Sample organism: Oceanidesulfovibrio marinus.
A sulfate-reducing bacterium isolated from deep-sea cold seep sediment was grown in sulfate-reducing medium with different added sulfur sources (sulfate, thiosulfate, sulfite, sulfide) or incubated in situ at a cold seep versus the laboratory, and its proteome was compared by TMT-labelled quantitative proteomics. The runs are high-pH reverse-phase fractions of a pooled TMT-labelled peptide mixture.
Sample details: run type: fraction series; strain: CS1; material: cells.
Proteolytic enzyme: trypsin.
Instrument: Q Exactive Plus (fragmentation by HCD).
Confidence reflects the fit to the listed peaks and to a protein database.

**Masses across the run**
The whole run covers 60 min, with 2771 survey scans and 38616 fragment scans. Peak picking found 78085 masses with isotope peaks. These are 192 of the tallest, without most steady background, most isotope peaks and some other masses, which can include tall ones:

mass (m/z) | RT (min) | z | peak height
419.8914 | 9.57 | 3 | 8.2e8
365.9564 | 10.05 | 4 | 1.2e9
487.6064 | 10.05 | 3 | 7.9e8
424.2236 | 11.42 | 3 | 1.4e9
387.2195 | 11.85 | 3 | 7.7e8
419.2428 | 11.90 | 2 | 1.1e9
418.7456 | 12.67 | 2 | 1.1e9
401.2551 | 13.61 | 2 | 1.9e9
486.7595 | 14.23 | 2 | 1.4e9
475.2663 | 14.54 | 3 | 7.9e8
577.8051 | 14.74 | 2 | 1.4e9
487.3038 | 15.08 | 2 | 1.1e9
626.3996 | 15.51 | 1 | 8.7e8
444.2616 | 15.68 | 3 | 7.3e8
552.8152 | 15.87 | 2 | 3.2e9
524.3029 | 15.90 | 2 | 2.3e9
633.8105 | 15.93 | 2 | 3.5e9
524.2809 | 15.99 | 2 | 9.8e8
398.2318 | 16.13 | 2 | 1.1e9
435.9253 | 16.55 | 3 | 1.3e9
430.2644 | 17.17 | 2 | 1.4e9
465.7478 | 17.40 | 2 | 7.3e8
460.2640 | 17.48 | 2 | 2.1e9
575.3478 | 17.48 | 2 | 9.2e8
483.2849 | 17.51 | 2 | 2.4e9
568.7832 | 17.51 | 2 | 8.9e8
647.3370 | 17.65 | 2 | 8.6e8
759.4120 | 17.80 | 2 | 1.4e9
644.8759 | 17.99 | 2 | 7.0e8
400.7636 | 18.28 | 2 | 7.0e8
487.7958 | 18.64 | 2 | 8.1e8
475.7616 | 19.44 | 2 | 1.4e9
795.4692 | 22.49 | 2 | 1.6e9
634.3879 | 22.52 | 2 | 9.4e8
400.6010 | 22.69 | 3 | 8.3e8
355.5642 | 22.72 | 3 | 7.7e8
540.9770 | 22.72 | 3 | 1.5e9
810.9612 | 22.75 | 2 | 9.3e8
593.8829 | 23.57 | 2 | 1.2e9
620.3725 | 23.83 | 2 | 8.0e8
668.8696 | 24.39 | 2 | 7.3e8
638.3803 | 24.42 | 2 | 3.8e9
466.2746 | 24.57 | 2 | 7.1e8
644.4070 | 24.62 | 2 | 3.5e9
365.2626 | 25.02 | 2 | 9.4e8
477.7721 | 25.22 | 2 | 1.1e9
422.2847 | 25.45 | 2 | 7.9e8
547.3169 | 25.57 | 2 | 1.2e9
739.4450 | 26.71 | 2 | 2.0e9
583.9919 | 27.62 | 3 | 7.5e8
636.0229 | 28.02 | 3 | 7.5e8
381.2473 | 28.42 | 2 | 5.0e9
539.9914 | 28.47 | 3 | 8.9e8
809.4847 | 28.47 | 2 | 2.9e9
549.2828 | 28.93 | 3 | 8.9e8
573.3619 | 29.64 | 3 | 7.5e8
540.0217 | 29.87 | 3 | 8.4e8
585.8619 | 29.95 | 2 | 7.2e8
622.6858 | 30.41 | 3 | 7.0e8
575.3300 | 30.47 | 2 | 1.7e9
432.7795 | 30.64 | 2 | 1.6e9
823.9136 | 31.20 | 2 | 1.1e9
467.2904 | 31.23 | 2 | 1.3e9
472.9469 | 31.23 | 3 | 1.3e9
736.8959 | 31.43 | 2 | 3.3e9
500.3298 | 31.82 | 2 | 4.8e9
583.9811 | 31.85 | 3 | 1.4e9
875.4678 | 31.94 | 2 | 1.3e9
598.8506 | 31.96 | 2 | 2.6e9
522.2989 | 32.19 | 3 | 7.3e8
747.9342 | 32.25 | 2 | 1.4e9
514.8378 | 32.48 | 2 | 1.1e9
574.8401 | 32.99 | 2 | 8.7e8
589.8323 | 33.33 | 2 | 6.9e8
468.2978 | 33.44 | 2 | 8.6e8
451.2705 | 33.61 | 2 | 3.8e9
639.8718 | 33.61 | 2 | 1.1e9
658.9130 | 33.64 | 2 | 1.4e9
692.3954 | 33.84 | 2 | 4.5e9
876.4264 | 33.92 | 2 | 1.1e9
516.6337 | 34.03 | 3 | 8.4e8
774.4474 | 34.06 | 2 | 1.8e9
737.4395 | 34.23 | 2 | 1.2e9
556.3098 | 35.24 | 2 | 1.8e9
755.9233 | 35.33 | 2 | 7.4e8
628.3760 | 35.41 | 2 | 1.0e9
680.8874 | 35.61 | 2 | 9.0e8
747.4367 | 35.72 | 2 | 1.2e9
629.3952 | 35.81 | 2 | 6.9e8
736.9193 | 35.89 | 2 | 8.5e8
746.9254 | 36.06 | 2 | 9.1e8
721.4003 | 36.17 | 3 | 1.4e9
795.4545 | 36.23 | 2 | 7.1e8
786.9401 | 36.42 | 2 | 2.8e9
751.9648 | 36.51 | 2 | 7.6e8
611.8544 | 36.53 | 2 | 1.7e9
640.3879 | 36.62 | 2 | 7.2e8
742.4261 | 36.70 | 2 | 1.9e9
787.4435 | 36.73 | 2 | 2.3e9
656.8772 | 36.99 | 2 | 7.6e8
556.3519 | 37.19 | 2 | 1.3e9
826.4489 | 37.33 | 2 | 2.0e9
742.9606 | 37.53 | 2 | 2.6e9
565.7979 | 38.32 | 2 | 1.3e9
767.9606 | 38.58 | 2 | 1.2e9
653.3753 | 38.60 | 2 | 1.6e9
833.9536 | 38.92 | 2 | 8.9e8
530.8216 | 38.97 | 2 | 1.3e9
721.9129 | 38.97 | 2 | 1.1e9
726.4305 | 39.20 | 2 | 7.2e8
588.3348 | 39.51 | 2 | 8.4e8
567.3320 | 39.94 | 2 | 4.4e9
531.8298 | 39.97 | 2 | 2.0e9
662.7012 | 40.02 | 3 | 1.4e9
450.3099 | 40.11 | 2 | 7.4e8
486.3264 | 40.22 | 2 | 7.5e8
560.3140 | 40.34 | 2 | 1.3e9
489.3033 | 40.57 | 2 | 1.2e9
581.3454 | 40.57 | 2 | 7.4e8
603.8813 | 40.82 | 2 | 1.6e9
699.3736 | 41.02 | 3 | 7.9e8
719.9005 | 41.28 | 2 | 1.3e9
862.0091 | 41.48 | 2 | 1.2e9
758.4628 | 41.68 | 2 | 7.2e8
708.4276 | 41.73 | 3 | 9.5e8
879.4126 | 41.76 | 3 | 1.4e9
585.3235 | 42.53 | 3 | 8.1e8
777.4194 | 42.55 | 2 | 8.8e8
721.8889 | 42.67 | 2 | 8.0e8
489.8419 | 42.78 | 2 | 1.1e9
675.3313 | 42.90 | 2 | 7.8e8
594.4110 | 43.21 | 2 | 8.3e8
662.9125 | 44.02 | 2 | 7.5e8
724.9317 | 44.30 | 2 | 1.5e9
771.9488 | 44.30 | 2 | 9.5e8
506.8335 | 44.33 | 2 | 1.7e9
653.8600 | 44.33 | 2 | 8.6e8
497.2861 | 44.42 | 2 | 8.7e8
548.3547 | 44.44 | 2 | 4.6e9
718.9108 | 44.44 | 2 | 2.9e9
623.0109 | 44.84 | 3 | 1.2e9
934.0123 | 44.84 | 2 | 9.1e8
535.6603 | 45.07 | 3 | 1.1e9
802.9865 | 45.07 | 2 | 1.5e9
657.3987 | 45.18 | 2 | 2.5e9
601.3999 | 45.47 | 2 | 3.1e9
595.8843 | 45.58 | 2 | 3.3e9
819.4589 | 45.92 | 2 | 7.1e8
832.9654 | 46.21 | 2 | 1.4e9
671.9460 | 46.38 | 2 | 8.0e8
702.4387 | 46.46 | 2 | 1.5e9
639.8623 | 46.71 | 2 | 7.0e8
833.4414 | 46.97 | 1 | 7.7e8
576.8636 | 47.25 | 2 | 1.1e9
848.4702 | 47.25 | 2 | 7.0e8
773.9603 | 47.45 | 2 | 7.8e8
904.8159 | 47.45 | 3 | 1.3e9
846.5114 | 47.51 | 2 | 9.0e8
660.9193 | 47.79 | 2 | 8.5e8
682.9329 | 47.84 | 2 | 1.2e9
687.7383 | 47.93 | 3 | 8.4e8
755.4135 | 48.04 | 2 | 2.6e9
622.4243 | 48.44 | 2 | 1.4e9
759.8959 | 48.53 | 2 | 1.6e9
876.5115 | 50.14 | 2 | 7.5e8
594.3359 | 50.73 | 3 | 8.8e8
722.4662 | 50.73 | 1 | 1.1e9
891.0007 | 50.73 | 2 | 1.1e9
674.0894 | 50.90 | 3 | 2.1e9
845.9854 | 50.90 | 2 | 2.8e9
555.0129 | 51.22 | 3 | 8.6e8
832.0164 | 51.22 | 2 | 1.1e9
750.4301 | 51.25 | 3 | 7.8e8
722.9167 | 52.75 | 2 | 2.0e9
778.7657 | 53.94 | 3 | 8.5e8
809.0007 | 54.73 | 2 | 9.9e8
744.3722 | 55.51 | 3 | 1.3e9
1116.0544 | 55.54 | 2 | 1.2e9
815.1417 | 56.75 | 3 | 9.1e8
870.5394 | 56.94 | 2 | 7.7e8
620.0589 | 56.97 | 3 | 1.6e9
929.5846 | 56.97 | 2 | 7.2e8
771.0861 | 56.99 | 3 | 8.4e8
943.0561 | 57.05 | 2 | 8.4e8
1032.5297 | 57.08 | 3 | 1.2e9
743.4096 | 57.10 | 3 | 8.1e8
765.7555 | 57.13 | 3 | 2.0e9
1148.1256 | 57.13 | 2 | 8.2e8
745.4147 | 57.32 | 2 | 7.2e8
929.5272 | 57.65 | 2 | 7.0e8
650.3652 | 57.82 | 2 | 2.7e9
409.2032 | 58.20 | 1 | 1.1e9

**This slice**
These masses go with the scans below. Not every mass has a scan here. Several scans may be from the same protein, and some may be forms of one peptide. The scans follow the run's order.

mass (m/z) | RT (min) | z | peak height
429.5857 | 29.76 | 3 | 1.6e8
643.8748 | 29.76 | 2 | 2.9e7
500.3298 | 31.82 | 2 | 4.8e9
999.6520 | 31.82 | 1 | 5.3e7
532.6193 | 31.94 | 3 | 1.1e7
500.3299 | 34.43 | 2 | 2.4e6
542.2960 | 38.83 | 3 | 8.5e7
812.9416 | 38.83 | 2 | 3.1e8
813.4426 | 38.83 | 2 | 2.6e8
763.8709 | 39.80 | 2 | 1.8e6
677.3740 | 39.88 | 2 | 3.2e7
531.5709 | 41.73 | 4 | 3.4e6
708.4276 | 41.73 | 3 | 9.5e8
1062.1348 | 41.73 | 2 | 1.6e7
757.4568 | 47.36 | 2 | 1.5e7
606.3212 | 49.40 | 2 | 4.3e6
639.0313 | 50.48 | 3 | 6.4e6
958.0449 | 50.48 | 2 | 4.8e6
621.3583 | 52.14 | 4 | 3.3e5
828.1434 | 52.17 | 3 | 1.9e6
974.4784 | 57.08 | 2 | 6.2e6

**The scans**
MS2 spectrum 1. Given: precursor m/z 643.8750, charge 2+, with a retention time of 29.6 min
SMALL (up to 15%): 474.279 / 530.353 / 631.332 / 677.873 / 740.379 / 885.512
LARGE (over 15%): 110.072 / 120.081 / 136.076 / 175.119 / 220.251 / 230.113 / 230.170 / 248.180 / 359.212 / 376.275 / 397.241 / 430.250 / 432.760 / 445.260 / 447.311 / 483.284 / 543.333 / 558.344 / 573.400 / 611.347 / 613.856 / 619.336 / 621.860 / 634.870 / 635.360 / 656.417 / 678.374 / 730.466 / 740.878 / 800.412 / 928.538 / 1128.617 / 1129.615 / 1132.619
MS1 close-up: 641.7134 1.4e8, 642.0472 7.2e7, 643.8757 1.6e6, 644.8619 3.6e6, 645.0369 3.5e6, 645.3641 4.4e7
Call: [+229.1629]-EALLHATFR [99%]
Peak annotations:
| m/z | ion |
|---|---|
| 230.170 | tag ion |
| 175.119 | y1 |
| 110.072 | immonium H |
| 656.417 | b4 |
| 635.360 | p-NH3++ |
| 397.241 | b5++ |
| 359.212 | b1 |
| 120.081 | immonium F |
| 543.333 | b3 |
| 483.284 | b7++ |
| 432.760 | b6++ |
| 928.538 | y8 |
| 430.250 | b2 |
| 634.870 | p-H2O++ |
| 631.332 | y5 |
| 474.279 | b7-H2O++ |

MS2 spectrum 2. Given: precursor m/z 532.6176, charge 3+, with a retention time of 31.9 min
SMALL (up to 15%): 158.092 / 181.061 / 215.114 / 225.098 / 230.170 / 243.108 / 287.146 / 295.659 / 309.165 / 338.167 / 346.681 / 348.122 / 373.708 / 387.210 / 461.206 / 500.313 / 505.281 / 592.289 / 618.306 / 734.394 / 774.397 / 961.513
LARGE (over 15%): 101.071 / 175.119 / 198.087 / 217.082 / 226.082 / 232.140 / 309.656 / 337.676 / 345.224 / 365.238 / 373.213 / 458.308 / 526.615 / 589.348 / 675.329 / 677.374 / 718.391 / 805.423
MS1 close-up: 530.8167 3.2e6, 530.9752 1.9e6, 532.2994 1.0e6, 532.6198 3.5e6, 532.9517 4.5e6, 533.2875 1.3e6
Call: [+229.1629]-QNYGVSEMLIGR [99%]
Peak annotations:
| m/z | ion |
|---|---|
| 805.423 | y7 |
| 675.329 | b4-NH3 |
| 589.348 | y5 |
| 526.615 | p-H2O+++ |
| 345.224 | y3 |
| 175.119 | y1 |
| 458.308 | y4 |
| 718.391 | y6 |
| 232.140 | y2 |
| 101.071 | immonium Q |
| 217.082 | SE internal |
| 961.513 | y9 |
| 348.122 | SEM internal |
| 215.114 | y2-NH3 |
| 618.306 | b3-NH3 |
| 230.170 | tag ion |
| 774.397 | b5-NH3 |
| 158.092 | y1-NH3 |
| 461.206 | SEML internal |

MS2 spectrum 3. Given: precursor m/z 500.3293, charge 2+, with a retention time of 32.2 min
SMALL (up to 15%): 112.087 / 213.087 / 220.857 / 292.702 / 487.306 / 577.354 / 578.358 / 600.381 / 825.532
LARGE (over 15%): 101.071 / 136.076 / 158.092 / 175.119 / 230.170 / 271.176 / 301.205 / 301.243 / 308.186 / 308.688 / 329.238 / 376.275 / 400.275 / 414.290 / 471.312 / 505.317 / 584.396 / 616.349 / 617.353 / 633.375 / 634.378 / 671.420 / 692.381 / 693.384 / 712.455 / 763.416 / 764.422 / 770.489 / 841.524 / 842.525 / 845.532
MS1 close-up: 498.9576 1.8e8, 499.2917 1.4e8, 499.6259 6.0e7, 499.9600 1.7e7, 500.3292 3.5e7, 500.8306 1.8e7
Call: [+229.1629]-VAALQLR [99%]
Peak annotations:
| m/z | ion |
|---|---|
| 175.119 | y1 |
| 230.170 | tag ion |
| 712.455 | b5 |
| 471.312 | b3 |
| 584.396 | b4 |
| 671.420 | y6 |
| 329.238 | b1 |
| 158.092 | y1-NH3 |
| 271.176 | y2-NH3 |
| 101.071 | immonium Q |
| 301.243 | a1 |
| 400.275 | b2 |
| 600.381 | y5 |
| 112.087 | immonium R-NH3 |
| 825.532 | b6 |

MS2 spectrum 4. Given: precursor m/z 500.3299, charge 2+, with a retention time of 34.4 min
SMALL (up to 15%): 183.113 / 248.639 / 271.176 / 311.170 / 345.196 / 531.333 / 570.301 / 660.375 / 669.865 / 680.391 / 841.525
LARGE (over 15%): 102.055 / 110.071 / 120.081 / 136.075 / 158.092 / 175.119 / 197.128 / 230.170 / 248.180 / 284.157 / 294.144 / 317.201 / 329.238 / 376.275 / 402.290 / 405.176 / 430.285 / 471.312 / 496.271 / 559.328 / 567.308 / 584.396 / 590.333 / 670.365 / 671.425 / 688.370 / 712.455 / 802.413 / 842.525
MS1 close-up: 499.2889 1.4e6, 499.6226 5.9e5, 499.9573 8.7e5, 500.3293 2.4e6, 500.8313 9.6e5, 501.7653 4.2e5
Same precursor as scan 3, but 2 min later. Recurring here: that scan's b1, b3, b4, b5, y1 and y6.
Call: [+229.1629]-VAALQLR [98%]
Peak annotations:
| m/z | ion |
|---|---|
| 230.170 | tag ion |
| 175.119 | y1 |
| 671.425 | y6 |
| 712.455 | b5 |
| 471.312 | b3 |
| 584.396 | b4 |
| 158.092 | y1-NH3 |
| 329.238 | b1 |
| 271.176 | y2-NH3 |

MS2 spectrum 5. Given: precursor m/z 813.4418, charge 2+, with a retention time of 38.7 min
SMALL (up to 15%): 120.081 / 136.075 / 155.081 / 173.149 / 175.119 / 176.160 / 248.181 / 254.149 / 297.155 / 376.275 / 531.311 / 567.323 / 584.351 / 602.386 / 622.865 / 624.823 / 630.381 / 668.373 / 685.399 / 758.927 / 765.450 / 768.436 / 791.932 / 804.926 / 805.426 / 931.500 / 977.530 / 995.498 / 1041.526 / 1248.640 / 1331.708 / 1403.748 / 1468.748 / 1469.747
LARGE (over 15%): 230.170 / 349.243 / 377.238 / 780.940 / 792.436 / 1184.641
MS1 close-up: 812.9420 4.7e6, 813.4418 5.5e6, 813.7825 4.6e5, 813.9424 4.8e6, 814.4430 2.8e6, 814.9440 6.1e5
Call: [+229.1629]-FPGVYM[+15.9949]TPAQIR at M+1 [99%]
Peak annotations:
| m/z | ion |
|---|---|
| 780.940 | p-CH4SO++ |
| 377.238 | b1 |
| 230.170 | tag ion |
| 349.243 | a1 |
| 1184.641 | y11-CH4SO |
| 1248.640 | y11 |
| 175.119 | y1 |
| 584.351 | y5 |
| 630.381 | b4 |
| 624.823 | y11++ |
| 602.386 | a4 |
| 931.500 | y8-CH4SO |
| 120.081 | immonium F |
| 668.373 | y6-NH3 |
| 136.075 | immonium Y |
| 254.149 | PGV internal |
| 297.155 | PAQ internal |
| 685.399 | y6 |
| 567.323 | y5-NH3 |
| 1041.526 | b7 |
| 768.436 | y7-CH4SO |
| 977.530 | b7-CH4SO |
| 531.311 | b3 |
| 995.498 | y8 |

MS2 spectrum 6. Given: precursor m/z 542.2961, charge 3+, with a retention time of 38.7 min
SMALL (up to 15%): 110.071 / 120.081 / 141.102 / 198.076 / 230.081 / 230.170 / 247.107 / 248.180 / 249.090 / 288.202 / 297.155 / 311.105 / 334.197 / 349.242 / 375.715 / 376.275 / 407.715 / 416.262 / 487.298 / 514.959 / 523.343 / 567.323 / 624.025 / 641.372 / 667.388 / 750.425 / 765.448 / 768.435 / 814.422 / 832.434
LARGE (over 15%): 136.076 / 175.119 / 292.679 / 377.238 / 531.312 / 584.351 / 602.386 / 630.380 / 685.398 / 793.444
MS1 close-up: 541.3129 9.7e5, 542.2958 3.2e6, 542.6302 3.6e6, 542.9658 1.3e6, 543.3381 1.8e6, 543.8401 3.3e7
Call: [+229.1629]-FPGVYM[+15.9949]TPAQIR [99%]
Peak annotations:
| m/z | ion |
|---|---|
| 136.076 | immonium Y |
| 630.380 | b4 |
| 584.351 | y5 |
| 531.312 | b3 |
| 793.444 | b5 |
| 377.238 | b1 |
| 685.398 | y6 |
| 602.386 | a4 |
| 292.679 | y5++ |
| 175.119 | y1 |
| 487.298 | y4 |
| 230.170 | tag ion |
| 768.435 | y7-CH4SO |
| 311.105 | YM[+15.9949] internal |
| 334.197 | y6-H2O++ |
| 832.434 | y7 |
| 297.155 | PAQ internal |
| 416.262 | y3 |
| 407.715 | y7-H2O++ |
| 814.422 | y7-H2O |
| 765.448 | a5 |
| 249.090 | M[+15.9949]T internal |
| 120.081 | immonium F |
| 349.242 | a1 |
| 567.323 | y5-NH3 |
| 288.202 | y2 |
| 667.388 | y6-H2O |

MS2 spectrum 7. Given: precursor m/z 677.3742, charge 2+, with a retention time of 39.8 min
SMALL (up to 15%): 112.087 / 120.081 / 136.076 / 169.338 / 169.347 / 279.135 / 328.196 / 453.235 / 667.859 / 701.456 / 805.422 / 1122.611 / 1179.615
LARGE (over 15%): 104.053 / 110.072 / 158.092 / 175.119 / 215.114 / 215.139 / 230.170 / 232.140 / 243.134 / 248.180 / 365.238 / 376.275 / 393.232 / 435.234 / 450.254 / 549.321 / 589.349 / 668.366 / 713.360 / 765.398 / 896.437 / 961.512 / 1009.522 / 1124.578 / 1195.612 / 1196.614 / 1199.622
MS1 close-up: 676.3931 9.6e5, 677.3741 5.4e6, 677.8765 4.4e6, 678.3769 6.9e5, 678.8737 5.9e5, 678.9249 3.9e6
Compared with scan 2, this peptide measures about 242.10 Da lighter. Recurring here: scan 2's y1, y2, y5, y7 and y9.
Call: [+229.1629]-YGVSEMLIGR [99%]
Peak annotations:
| m/z | ion |
|---|---|
| 230.170 | tag ion |
| 175.119 | y1 |
| 896.437 | b6 |
| 1009.522 | b7 |
| 765.398 | b5 |
| 961.512 | y9 |
| 393.232 | b1 |
| 589.349 | y5 |
| 365.238 | a1 |
| 104.053 | immonium M |
| 158.092 | y1-NH3 |
| 215.114 | y2-NH3 |
| 668.366 | p-H2O++ |
| 549.321 | b3 |
| 450.254 | b2 |
| 232.140 | y2 |
| 805.422 | y7 |
| 1179.615 | b9 |
| 328.196 | y3-NH3 |
| 112.087 | immonium R-NH3 |
| 1122.611 | b8 |
| 136.076 | immonium Y |

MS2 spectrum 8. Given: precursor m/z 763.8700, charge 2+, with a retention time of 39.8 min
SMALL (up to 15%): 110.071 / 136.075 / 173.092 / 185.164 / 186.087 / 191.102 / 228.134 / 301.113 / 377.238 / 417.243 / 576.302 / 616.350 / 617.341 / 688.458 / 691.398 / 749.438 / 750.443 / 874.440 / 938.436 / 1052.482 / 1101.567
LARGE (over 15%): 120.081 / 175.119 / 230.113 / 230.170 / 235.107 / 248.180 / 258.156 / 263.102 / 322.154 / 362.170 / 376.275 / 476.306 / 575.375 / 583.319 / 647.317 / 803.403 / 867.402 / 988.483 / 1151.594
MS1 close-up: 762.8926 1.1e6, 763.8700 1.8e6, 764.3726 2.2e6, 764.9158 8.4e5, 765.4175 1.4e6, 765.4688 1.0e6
Call: DFVINAGYPLDM[+15.9949]R [99%]
Peak annotations:
| m/z | ion |
|---|---|
| 263.102 | b2 |
| 235.107 | a2 |
| 362.170 | b3 |
| 258.156 | y2-CH4SO |
| 647.317 | y5 |
| 322.154 | y2 |
| 988.483 | y9-CH4SO |
| 583.319 | y5-CH4SO |
| 803.403 | y7-CH4SO |
| 867.402 | y7 |
| 120.081 | immonium F |
| 175.119 | y1 |
| 1052.482 | y9 |
| 874.440 | y8-CH4SO |
| 136.075 | immonium Y |
| 1101.567 | y10-CH4SO |
| 228.134 | IN internal |
| 938.436 | y8 |
| 186.087 | NA internal |

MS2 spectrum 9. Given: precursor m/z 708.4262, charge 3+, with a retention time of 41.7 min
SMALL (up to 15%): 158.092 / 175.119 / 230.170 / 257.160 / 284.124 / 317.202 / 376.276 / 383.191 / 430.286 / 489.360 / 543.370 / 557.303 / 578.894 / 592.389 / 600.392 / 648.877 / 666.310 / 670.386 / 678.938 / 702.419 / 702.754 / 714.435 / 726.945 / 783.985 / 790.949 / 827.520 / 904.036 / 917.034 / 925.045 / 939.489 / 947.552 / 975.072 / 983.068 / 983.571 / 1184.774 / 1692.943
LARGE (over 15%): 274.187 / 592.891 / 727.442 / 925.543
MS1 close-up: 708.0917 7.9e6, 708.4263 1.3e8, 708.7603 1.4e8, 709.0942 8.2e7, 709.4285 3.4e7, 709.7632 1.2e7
Call: [+229.1629]-SLIGNLK[+229.1629]PGDIPADVR [99%]
Peak annotations:
| m/z | ion |
|---|---|
| 274.187 | y2 |
| 925.543 | b14++ |
| 727.442 | b10++ |
| 592.891 | b7++ |
| 670.386 | y6 |
| 230.170 | tag ion |
| 175.119 | y1 |
| 939.489 | y9 |
| 783.985 | b11++ |
| 430.286 | b2 |
| 543.370 | b3 |
| 317.202 | b1 |
| 702.754 | p-NH3+++ |
| 714.435 | b5 |
| 257.160 | y2-NH3 |
| 557.303 | y5 |
| 827.520 | b6 |
| 790.949 | y13++ |
| 1184.774 | b7 |
| 383.191 | PGDI internal |
| 917.034 | b14-NH3++ |
| 975.072 | b15++ |
| 284.124 | PAD internal |
| 648.877 | y10++ |
| 702.419 | p-H2O+++ |
| 158.092 | y1-NH3 |
| 904.036 | y15++ |
| 600.392 | b4 |

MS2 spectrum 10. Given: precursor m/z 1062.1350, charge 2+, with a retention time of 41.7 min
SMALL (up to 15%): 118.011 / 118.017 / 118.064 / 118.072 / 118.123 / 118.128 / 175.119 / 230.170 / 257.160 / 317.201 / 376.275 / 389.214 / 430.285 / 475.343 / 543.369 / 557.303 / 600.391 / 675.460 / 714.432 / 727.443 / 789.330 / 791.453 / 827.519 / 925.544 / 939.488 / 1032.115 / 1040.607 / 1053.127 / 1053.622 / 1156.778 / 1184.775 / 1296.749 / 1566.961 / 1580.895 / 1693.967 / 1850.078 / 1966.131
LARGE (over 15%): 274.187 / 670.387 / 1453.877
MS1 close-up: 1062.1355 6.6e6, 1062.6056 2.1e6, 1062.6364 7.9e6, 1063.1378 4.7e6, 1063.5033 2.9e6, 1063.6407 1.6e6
The same neutral mass as scan 9, at another charge and at about the same time. The peaks in common include scan 9's b7, b10++, b14++, y1, y2, y5, y6 and y9.
Call: [+229.1629]-SLIGNLK[+229.1629]PGDIPADVR [99%]
Peak annotations:
| m/z | ion |
|---|---|
| 274.187 | y2 |
| 670.387 | y6 |
| 1453.877 | b10 |
| 1184.775 | b7 |
| 1850.078 | b14 |
| 939.488 | y9 |
| 1053.622 | p-NH3++ |
| 175.119 | y1 |
| 230.170 | tag ion |
| 557.303 | y5 |
| 543.369 | b3 |
| 430.285 | b2 |
| 1053.127 | p-H2O++ |
| 317.201 | b1 |
| 1566.961 | b11 |
| 827.519 | b6 |
| 714.432 | b5 |
| 1580.895 | y13 |
| 727.443 | b10++ |
| 1296.749 | y10 |
| 600.391 | b4 |
| 925.544 | b14++ |
| 257.160 | y2-NH3 |
| 1156.778 | a7 |
| 1693.967 | y14 |
| 389.214 | y3 |

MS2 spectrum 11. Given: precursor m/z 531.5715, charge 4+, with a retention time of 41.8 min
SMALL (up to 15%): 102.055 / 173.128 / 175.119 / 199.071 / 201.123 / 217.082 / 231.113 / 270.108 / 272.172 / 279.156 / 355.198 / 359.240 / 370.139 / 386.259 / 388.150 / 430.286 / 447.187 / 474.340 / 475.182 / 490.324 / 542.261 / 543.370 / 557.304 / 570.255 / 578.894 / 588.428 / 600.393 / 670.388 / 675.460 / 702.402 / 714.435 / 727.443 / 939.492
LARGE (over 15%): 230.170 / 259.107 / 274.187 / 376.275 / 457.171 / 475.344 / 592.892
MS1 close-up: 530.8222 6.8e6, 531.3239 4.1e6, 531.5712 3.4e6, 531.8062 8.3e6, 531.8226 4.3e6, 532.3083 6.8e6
Same neutral mass as scan 9, at another charge and at about the same time. The peaks in common include that scan's b5, b7++, b10++, y1, y2, y5, y6 and y9.
Call: [+229.1629]-SLIGNLK[+229.1629]PGDIPADVR [99%]
Peak annotations:
| m/z | ion |
|---|---|
| 230.170 | tag ion |
| 592.892 | b7++ |
| 274.187 | y2 |
| 175.119 | y1 |
| 557.304 | y5 |
| 430.286 | b2 |
| 270.108 | PGD internal |
| 727.443 | b10++ |
| 714.435 | b5 |
| 279.156 | y5++ |
| 939.492 | y9 |
| 543.370 | b3 |
| 600.393 | b4 |
| 670.388 | y6 |

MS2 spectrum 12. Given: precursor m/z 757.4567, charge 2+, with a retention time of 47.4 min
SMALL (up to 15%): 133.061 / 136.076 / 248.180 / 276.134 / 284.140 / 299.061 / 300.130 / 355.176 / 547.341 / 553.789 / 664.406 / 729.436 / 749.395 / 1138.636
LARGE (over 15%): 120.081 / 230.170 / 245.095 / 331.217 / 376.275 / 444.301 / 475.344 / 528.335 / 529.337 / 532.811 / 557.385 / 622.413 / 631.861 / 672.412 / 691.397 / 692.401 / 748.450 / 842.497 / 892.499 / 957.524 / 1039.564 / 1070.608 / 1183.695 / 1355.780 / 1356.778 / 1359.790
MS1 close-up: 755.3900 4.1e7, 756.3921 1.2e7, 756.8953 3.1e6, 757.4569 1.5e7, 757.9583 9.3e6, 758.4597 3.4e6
Call: [+229.1629]-TLIDGYFVK[+229.1629] [99%]
Peak annotations:
| m/z | ion |
|---|---|
| 672.412 | b4 |
| 230.170 | tag ion |
| 376.275 | y1 |
| 842.497 | y5 |
| 331.217 | b1 |
| 120.081 | immonium F |
| 444.301 | b2 |
| 557.385 | b3 |
| 957.524 | y6 |
| 475.344 | y2 |
| 622.413 | y3 |
| 748.450 | p-H2O++ |
| 1070.608 | y7 |
| 1039.564 | b7 |
| 892.499 | b6 |
| 1183.695 | y8 |
| 1138.636 | b8 |
| 729.436 | b5 |
| 136.076 | immonium Y |

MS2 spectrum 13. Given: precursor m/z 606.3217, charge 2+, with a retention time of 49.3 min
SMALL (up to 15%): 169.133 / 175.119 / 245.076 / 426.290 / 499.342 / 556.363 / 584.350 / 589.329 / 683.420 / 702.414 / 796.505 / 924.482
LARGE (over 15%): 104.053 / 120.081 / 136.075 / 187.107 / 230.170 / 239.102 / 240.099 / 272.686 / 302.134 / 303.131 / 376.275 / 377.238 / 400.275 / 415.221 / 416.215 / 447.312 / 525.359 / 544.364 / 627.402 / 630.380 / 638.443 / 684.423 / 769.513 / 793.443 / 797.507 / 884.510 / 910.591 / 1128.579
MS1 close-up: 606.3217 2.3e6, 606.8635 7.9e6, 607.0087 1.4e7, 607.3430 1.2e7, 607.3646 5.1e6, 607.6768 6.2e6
Against scan 6, the neutral mass is about 413.24 Da lighter. The peaks in common include scan 6's b1, b4 and b5.
Call: [+229.1629]-FPGVYMTPA [99%]
Peak annotations:
| m/z | ion |
|---|---|
| 187.107 | y2 |
| 120.081 | immonium F |
| 793.443 | b5 |
| 230.170 | tag ion |
| 630.380 | b4 |
| 136.075 | immonium Y |
| 104.053 | immonium M |
| 377.238 | b1 |
| 924.482 | b6 |

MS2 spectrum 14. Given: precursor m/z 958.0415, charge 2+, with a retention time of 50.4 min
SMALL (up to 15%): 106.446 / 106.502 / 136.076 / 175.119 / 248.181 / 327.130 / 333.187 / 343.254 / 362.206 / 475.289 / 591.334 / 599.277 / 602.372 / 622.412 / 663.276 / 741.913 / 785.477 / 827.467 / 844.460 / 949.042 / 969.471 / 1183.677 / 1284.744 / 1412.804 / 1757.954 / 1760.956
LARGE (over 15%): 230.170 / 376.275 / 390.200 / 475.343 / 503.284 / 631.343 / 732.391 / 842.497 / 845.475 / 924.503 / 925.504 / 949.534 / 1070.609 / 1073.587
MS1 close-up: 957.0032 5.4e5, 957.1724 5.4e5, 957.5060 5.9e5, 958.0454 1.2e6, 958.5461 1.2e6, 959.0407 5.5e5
Against scan 12, the neutral mass is about 401.17 Da heavier. The peaks in common include that scan's y1, y2, y3, y5 and y7. Moved by the same mass: that scan's b1 to 732.391 (b4 here), b2 to 845.475 (b5 here), b4 to 1073.587 (b7 here).
Call: [+229.1629]-C[+57.0215]IQTLIDGYFVK[+229.1629] [99%]
Peak annotations:
| m/z | ion |
|---|---|
| 842.497 | y5 |
| 376.275 | y1 |
| 230.170 | tag ion |
| 1073.587 | b7 |
| 845.475 | b5 |
| 390.200 | b1 |
| 631.343 | b3 |
| 503.284 | b2 |
| 732.391 | b4 |
| 475.343 | y2 |
| 949.534 | p-NH3++ |
| 1070.609 | y7 |
| 622.412 | y3 |
| 949.042 | p-H2O++ |
| 475.289 | a2 |
| 1284.744 | y9 |
| 827.467 | b5-H2O |
| 1412.804 | y10 |
| 362.206 | a1 |
| 136.076 | immonium Y |
| 785.477 | y4 |

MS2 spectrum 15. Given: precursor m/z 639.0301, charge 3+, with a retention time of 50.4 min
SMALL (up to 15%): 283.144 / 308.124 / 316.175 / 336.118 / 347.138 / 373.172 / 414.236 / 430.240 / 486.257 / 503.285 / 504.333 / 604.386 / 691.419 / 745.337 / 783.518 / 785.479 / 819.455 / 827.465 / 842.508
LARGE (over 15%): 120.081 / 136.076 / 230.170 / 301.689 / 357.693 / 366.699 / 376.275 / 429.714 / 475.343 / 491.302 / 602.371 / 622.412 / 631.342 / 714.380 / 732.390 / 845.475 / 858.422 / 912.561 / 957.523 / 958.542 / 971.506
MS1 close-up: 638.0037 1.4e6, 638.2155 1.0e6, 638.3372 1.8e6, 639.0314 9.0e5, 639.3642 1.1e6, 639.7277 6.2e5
The same neutral mass as scan 14, at another charge and at about the same time. The peaks in common include scan 14's b2, b3, b4, b5, y1, y2, y3 and y4.
Call: [+229.1629]-C[+57.0215]IQTLIDGYFVK[+229.1629] [99%]
Peak annotations:
| m/z | ion |
|---|---|
| 376.275 | y1 |
| 136.076 | immonium Y |
| 475.343 | y2 |
| 622.412 | y3 |
| 732.390 | b4 |
| 845.475 | b5 |
| 120.081 | immonium F |
| 957.523 | y6 |
| 230.170 | tag ion |
| 714.380 | b4-H2O |
| 631.342 | b3 |
| 503.285 | b2 |
| 785.479 | y4 |
| 336.118 | DGY internal |
| 827.465 | b5-H2O |

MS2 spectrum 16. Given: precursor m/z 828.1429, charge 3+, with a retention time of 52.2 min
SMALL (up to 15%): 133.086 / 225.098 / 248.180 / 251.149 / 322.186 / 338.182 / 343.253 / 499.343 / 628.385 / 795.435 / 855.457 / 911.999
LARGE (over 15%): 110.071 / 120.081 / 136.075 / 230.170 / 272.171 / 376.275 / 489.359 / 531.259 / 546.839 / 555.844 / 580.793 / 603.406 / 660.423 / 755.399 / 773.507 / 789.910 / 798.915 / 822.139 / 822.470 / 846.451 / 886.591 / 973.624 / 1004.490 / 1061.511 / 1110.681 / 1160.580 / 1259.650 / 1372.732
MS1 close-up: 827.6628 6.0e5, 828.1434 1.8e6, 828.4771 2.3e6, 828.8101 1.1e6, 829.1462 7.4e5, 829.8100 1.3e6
Call: [+229.1629]-LGVETC[+57.0215]DGVVIHSLIGNLK[+229.1629] [99%]
Peak annotations:
| m/z | ion |
|---|---|
| 660.423 | y4 |
| 110.071 | immonium H |
| 973.624 | y7 |
| 773.507 | y5 |
| 376.275 | y1 |
| 798.915 | b13++ |
| 555.844 | y8++ |
| 1259.650 | b10 |
| 755.399 | b12++ |
| 1372.732 | b11 |
| 846.451 | b14-H2O++ |
| 1160.580 | b9 |
| 1110.681 | y8 |
| 886.591 | y6 |
| 822.470 | p-NH3+++ |
| 230.170 | tag ion |
| 1061.511 | b8 |
| 1004.490 | b7 |
| 789.910 | b13-H2O++ |
| 822.139 | p-H2O+++ |
| 603.406 | y3 |
| 489.359 | y2 |
| 546.839 | y8-H2O++ |
| 911.999 | b15++ |
| 225.098 | HS internal |
| 628.385 | b4 |
| 855.457 | b14++ |
| 499.343 | b3 |
| 338.182 | IHS internal |
| 343.253 | b1 |
| 251.149 | IH internal |

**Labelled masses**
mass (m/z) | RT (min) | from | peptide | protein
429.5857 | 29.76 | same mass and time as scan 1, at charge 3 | [+229.1629]-EALLHATFR | sat
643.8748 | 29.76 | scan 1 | [+229.1629]-EALLHATFR | sat
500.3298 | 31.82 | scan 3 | [+229.1629]-VAALQLR | sat
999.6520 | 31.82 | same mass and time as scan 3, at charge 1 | [+229.1629]-VAALQLR | sat
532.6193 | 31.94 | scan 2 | [+229.1629]-QNYGVSEMLIGR | sat
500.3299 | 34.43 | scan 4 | [+229.1629]-VAALQLR | sat
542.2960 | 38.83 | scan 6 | [+229.1629]-FPGVYM[+15.9949]TPAQIR | sat
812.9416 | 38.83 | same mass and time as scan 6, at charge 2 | [+229.1629]-FPGVYM[+15.9949]TPAQIR | sat
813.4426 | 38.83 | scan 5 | [+229.1629]-FPGVYM[+15.9949]TPAQIR at M+1 | sat
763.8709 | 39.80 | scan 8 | DFVINAGYPLDM[+15.9949]R | sat
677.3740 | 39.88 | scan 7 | [+229.1629]-YGVSEMLIGR | sat
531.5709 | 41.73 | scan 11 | [+229.1629]-SLIGNLK[+229.1629]PGDIPADVR | sat
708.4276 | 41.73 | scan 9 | [+229.1629]-SLIGNLK[+229.1629]PGDIPADVR | sat
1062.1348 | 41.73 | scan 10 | [+229.1629]-SLIGNLK[+229.1629]PGDIPADVR | sat
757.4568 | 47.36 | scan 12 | [+229.1629]-TLIDGYFVK[+229.1629] | sat
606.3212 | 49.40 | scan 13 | [+229.1629]-FPGVYMTPA | sat
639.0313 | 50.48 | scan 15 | [+229.1629]-C[+57.0215]IQTLIDGYFVK[+229.1629] | sat
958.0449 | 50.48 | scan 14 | [+229.1629]-C[+57.0215]IQTLIDGYFVK[+229.1629] | sat
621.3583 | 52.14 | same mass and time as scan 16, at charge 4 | [+229.1629]-LGVETC[+57.0215]DGVVIHSLIGNLK[+229.1629] | sat
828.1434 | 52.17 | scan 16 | [+229.1629]-LGVETC[+57.0215]DGVVIHSLIGNLK[+229.1629] | sat
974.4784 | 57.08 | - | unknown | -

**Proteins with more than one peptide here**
- Scans 1, 2, 3, 4, 5, 6, 7, 8, 9, 10, 11, 12, 13, 14, 15 and 16: 11 peptides of sulfate adenylyltransferase (sat, A0A6P1ZKR7). These scans cover residues 182-193, 204-210, 223-250, 253-277 and 283-303 of its 428 residues.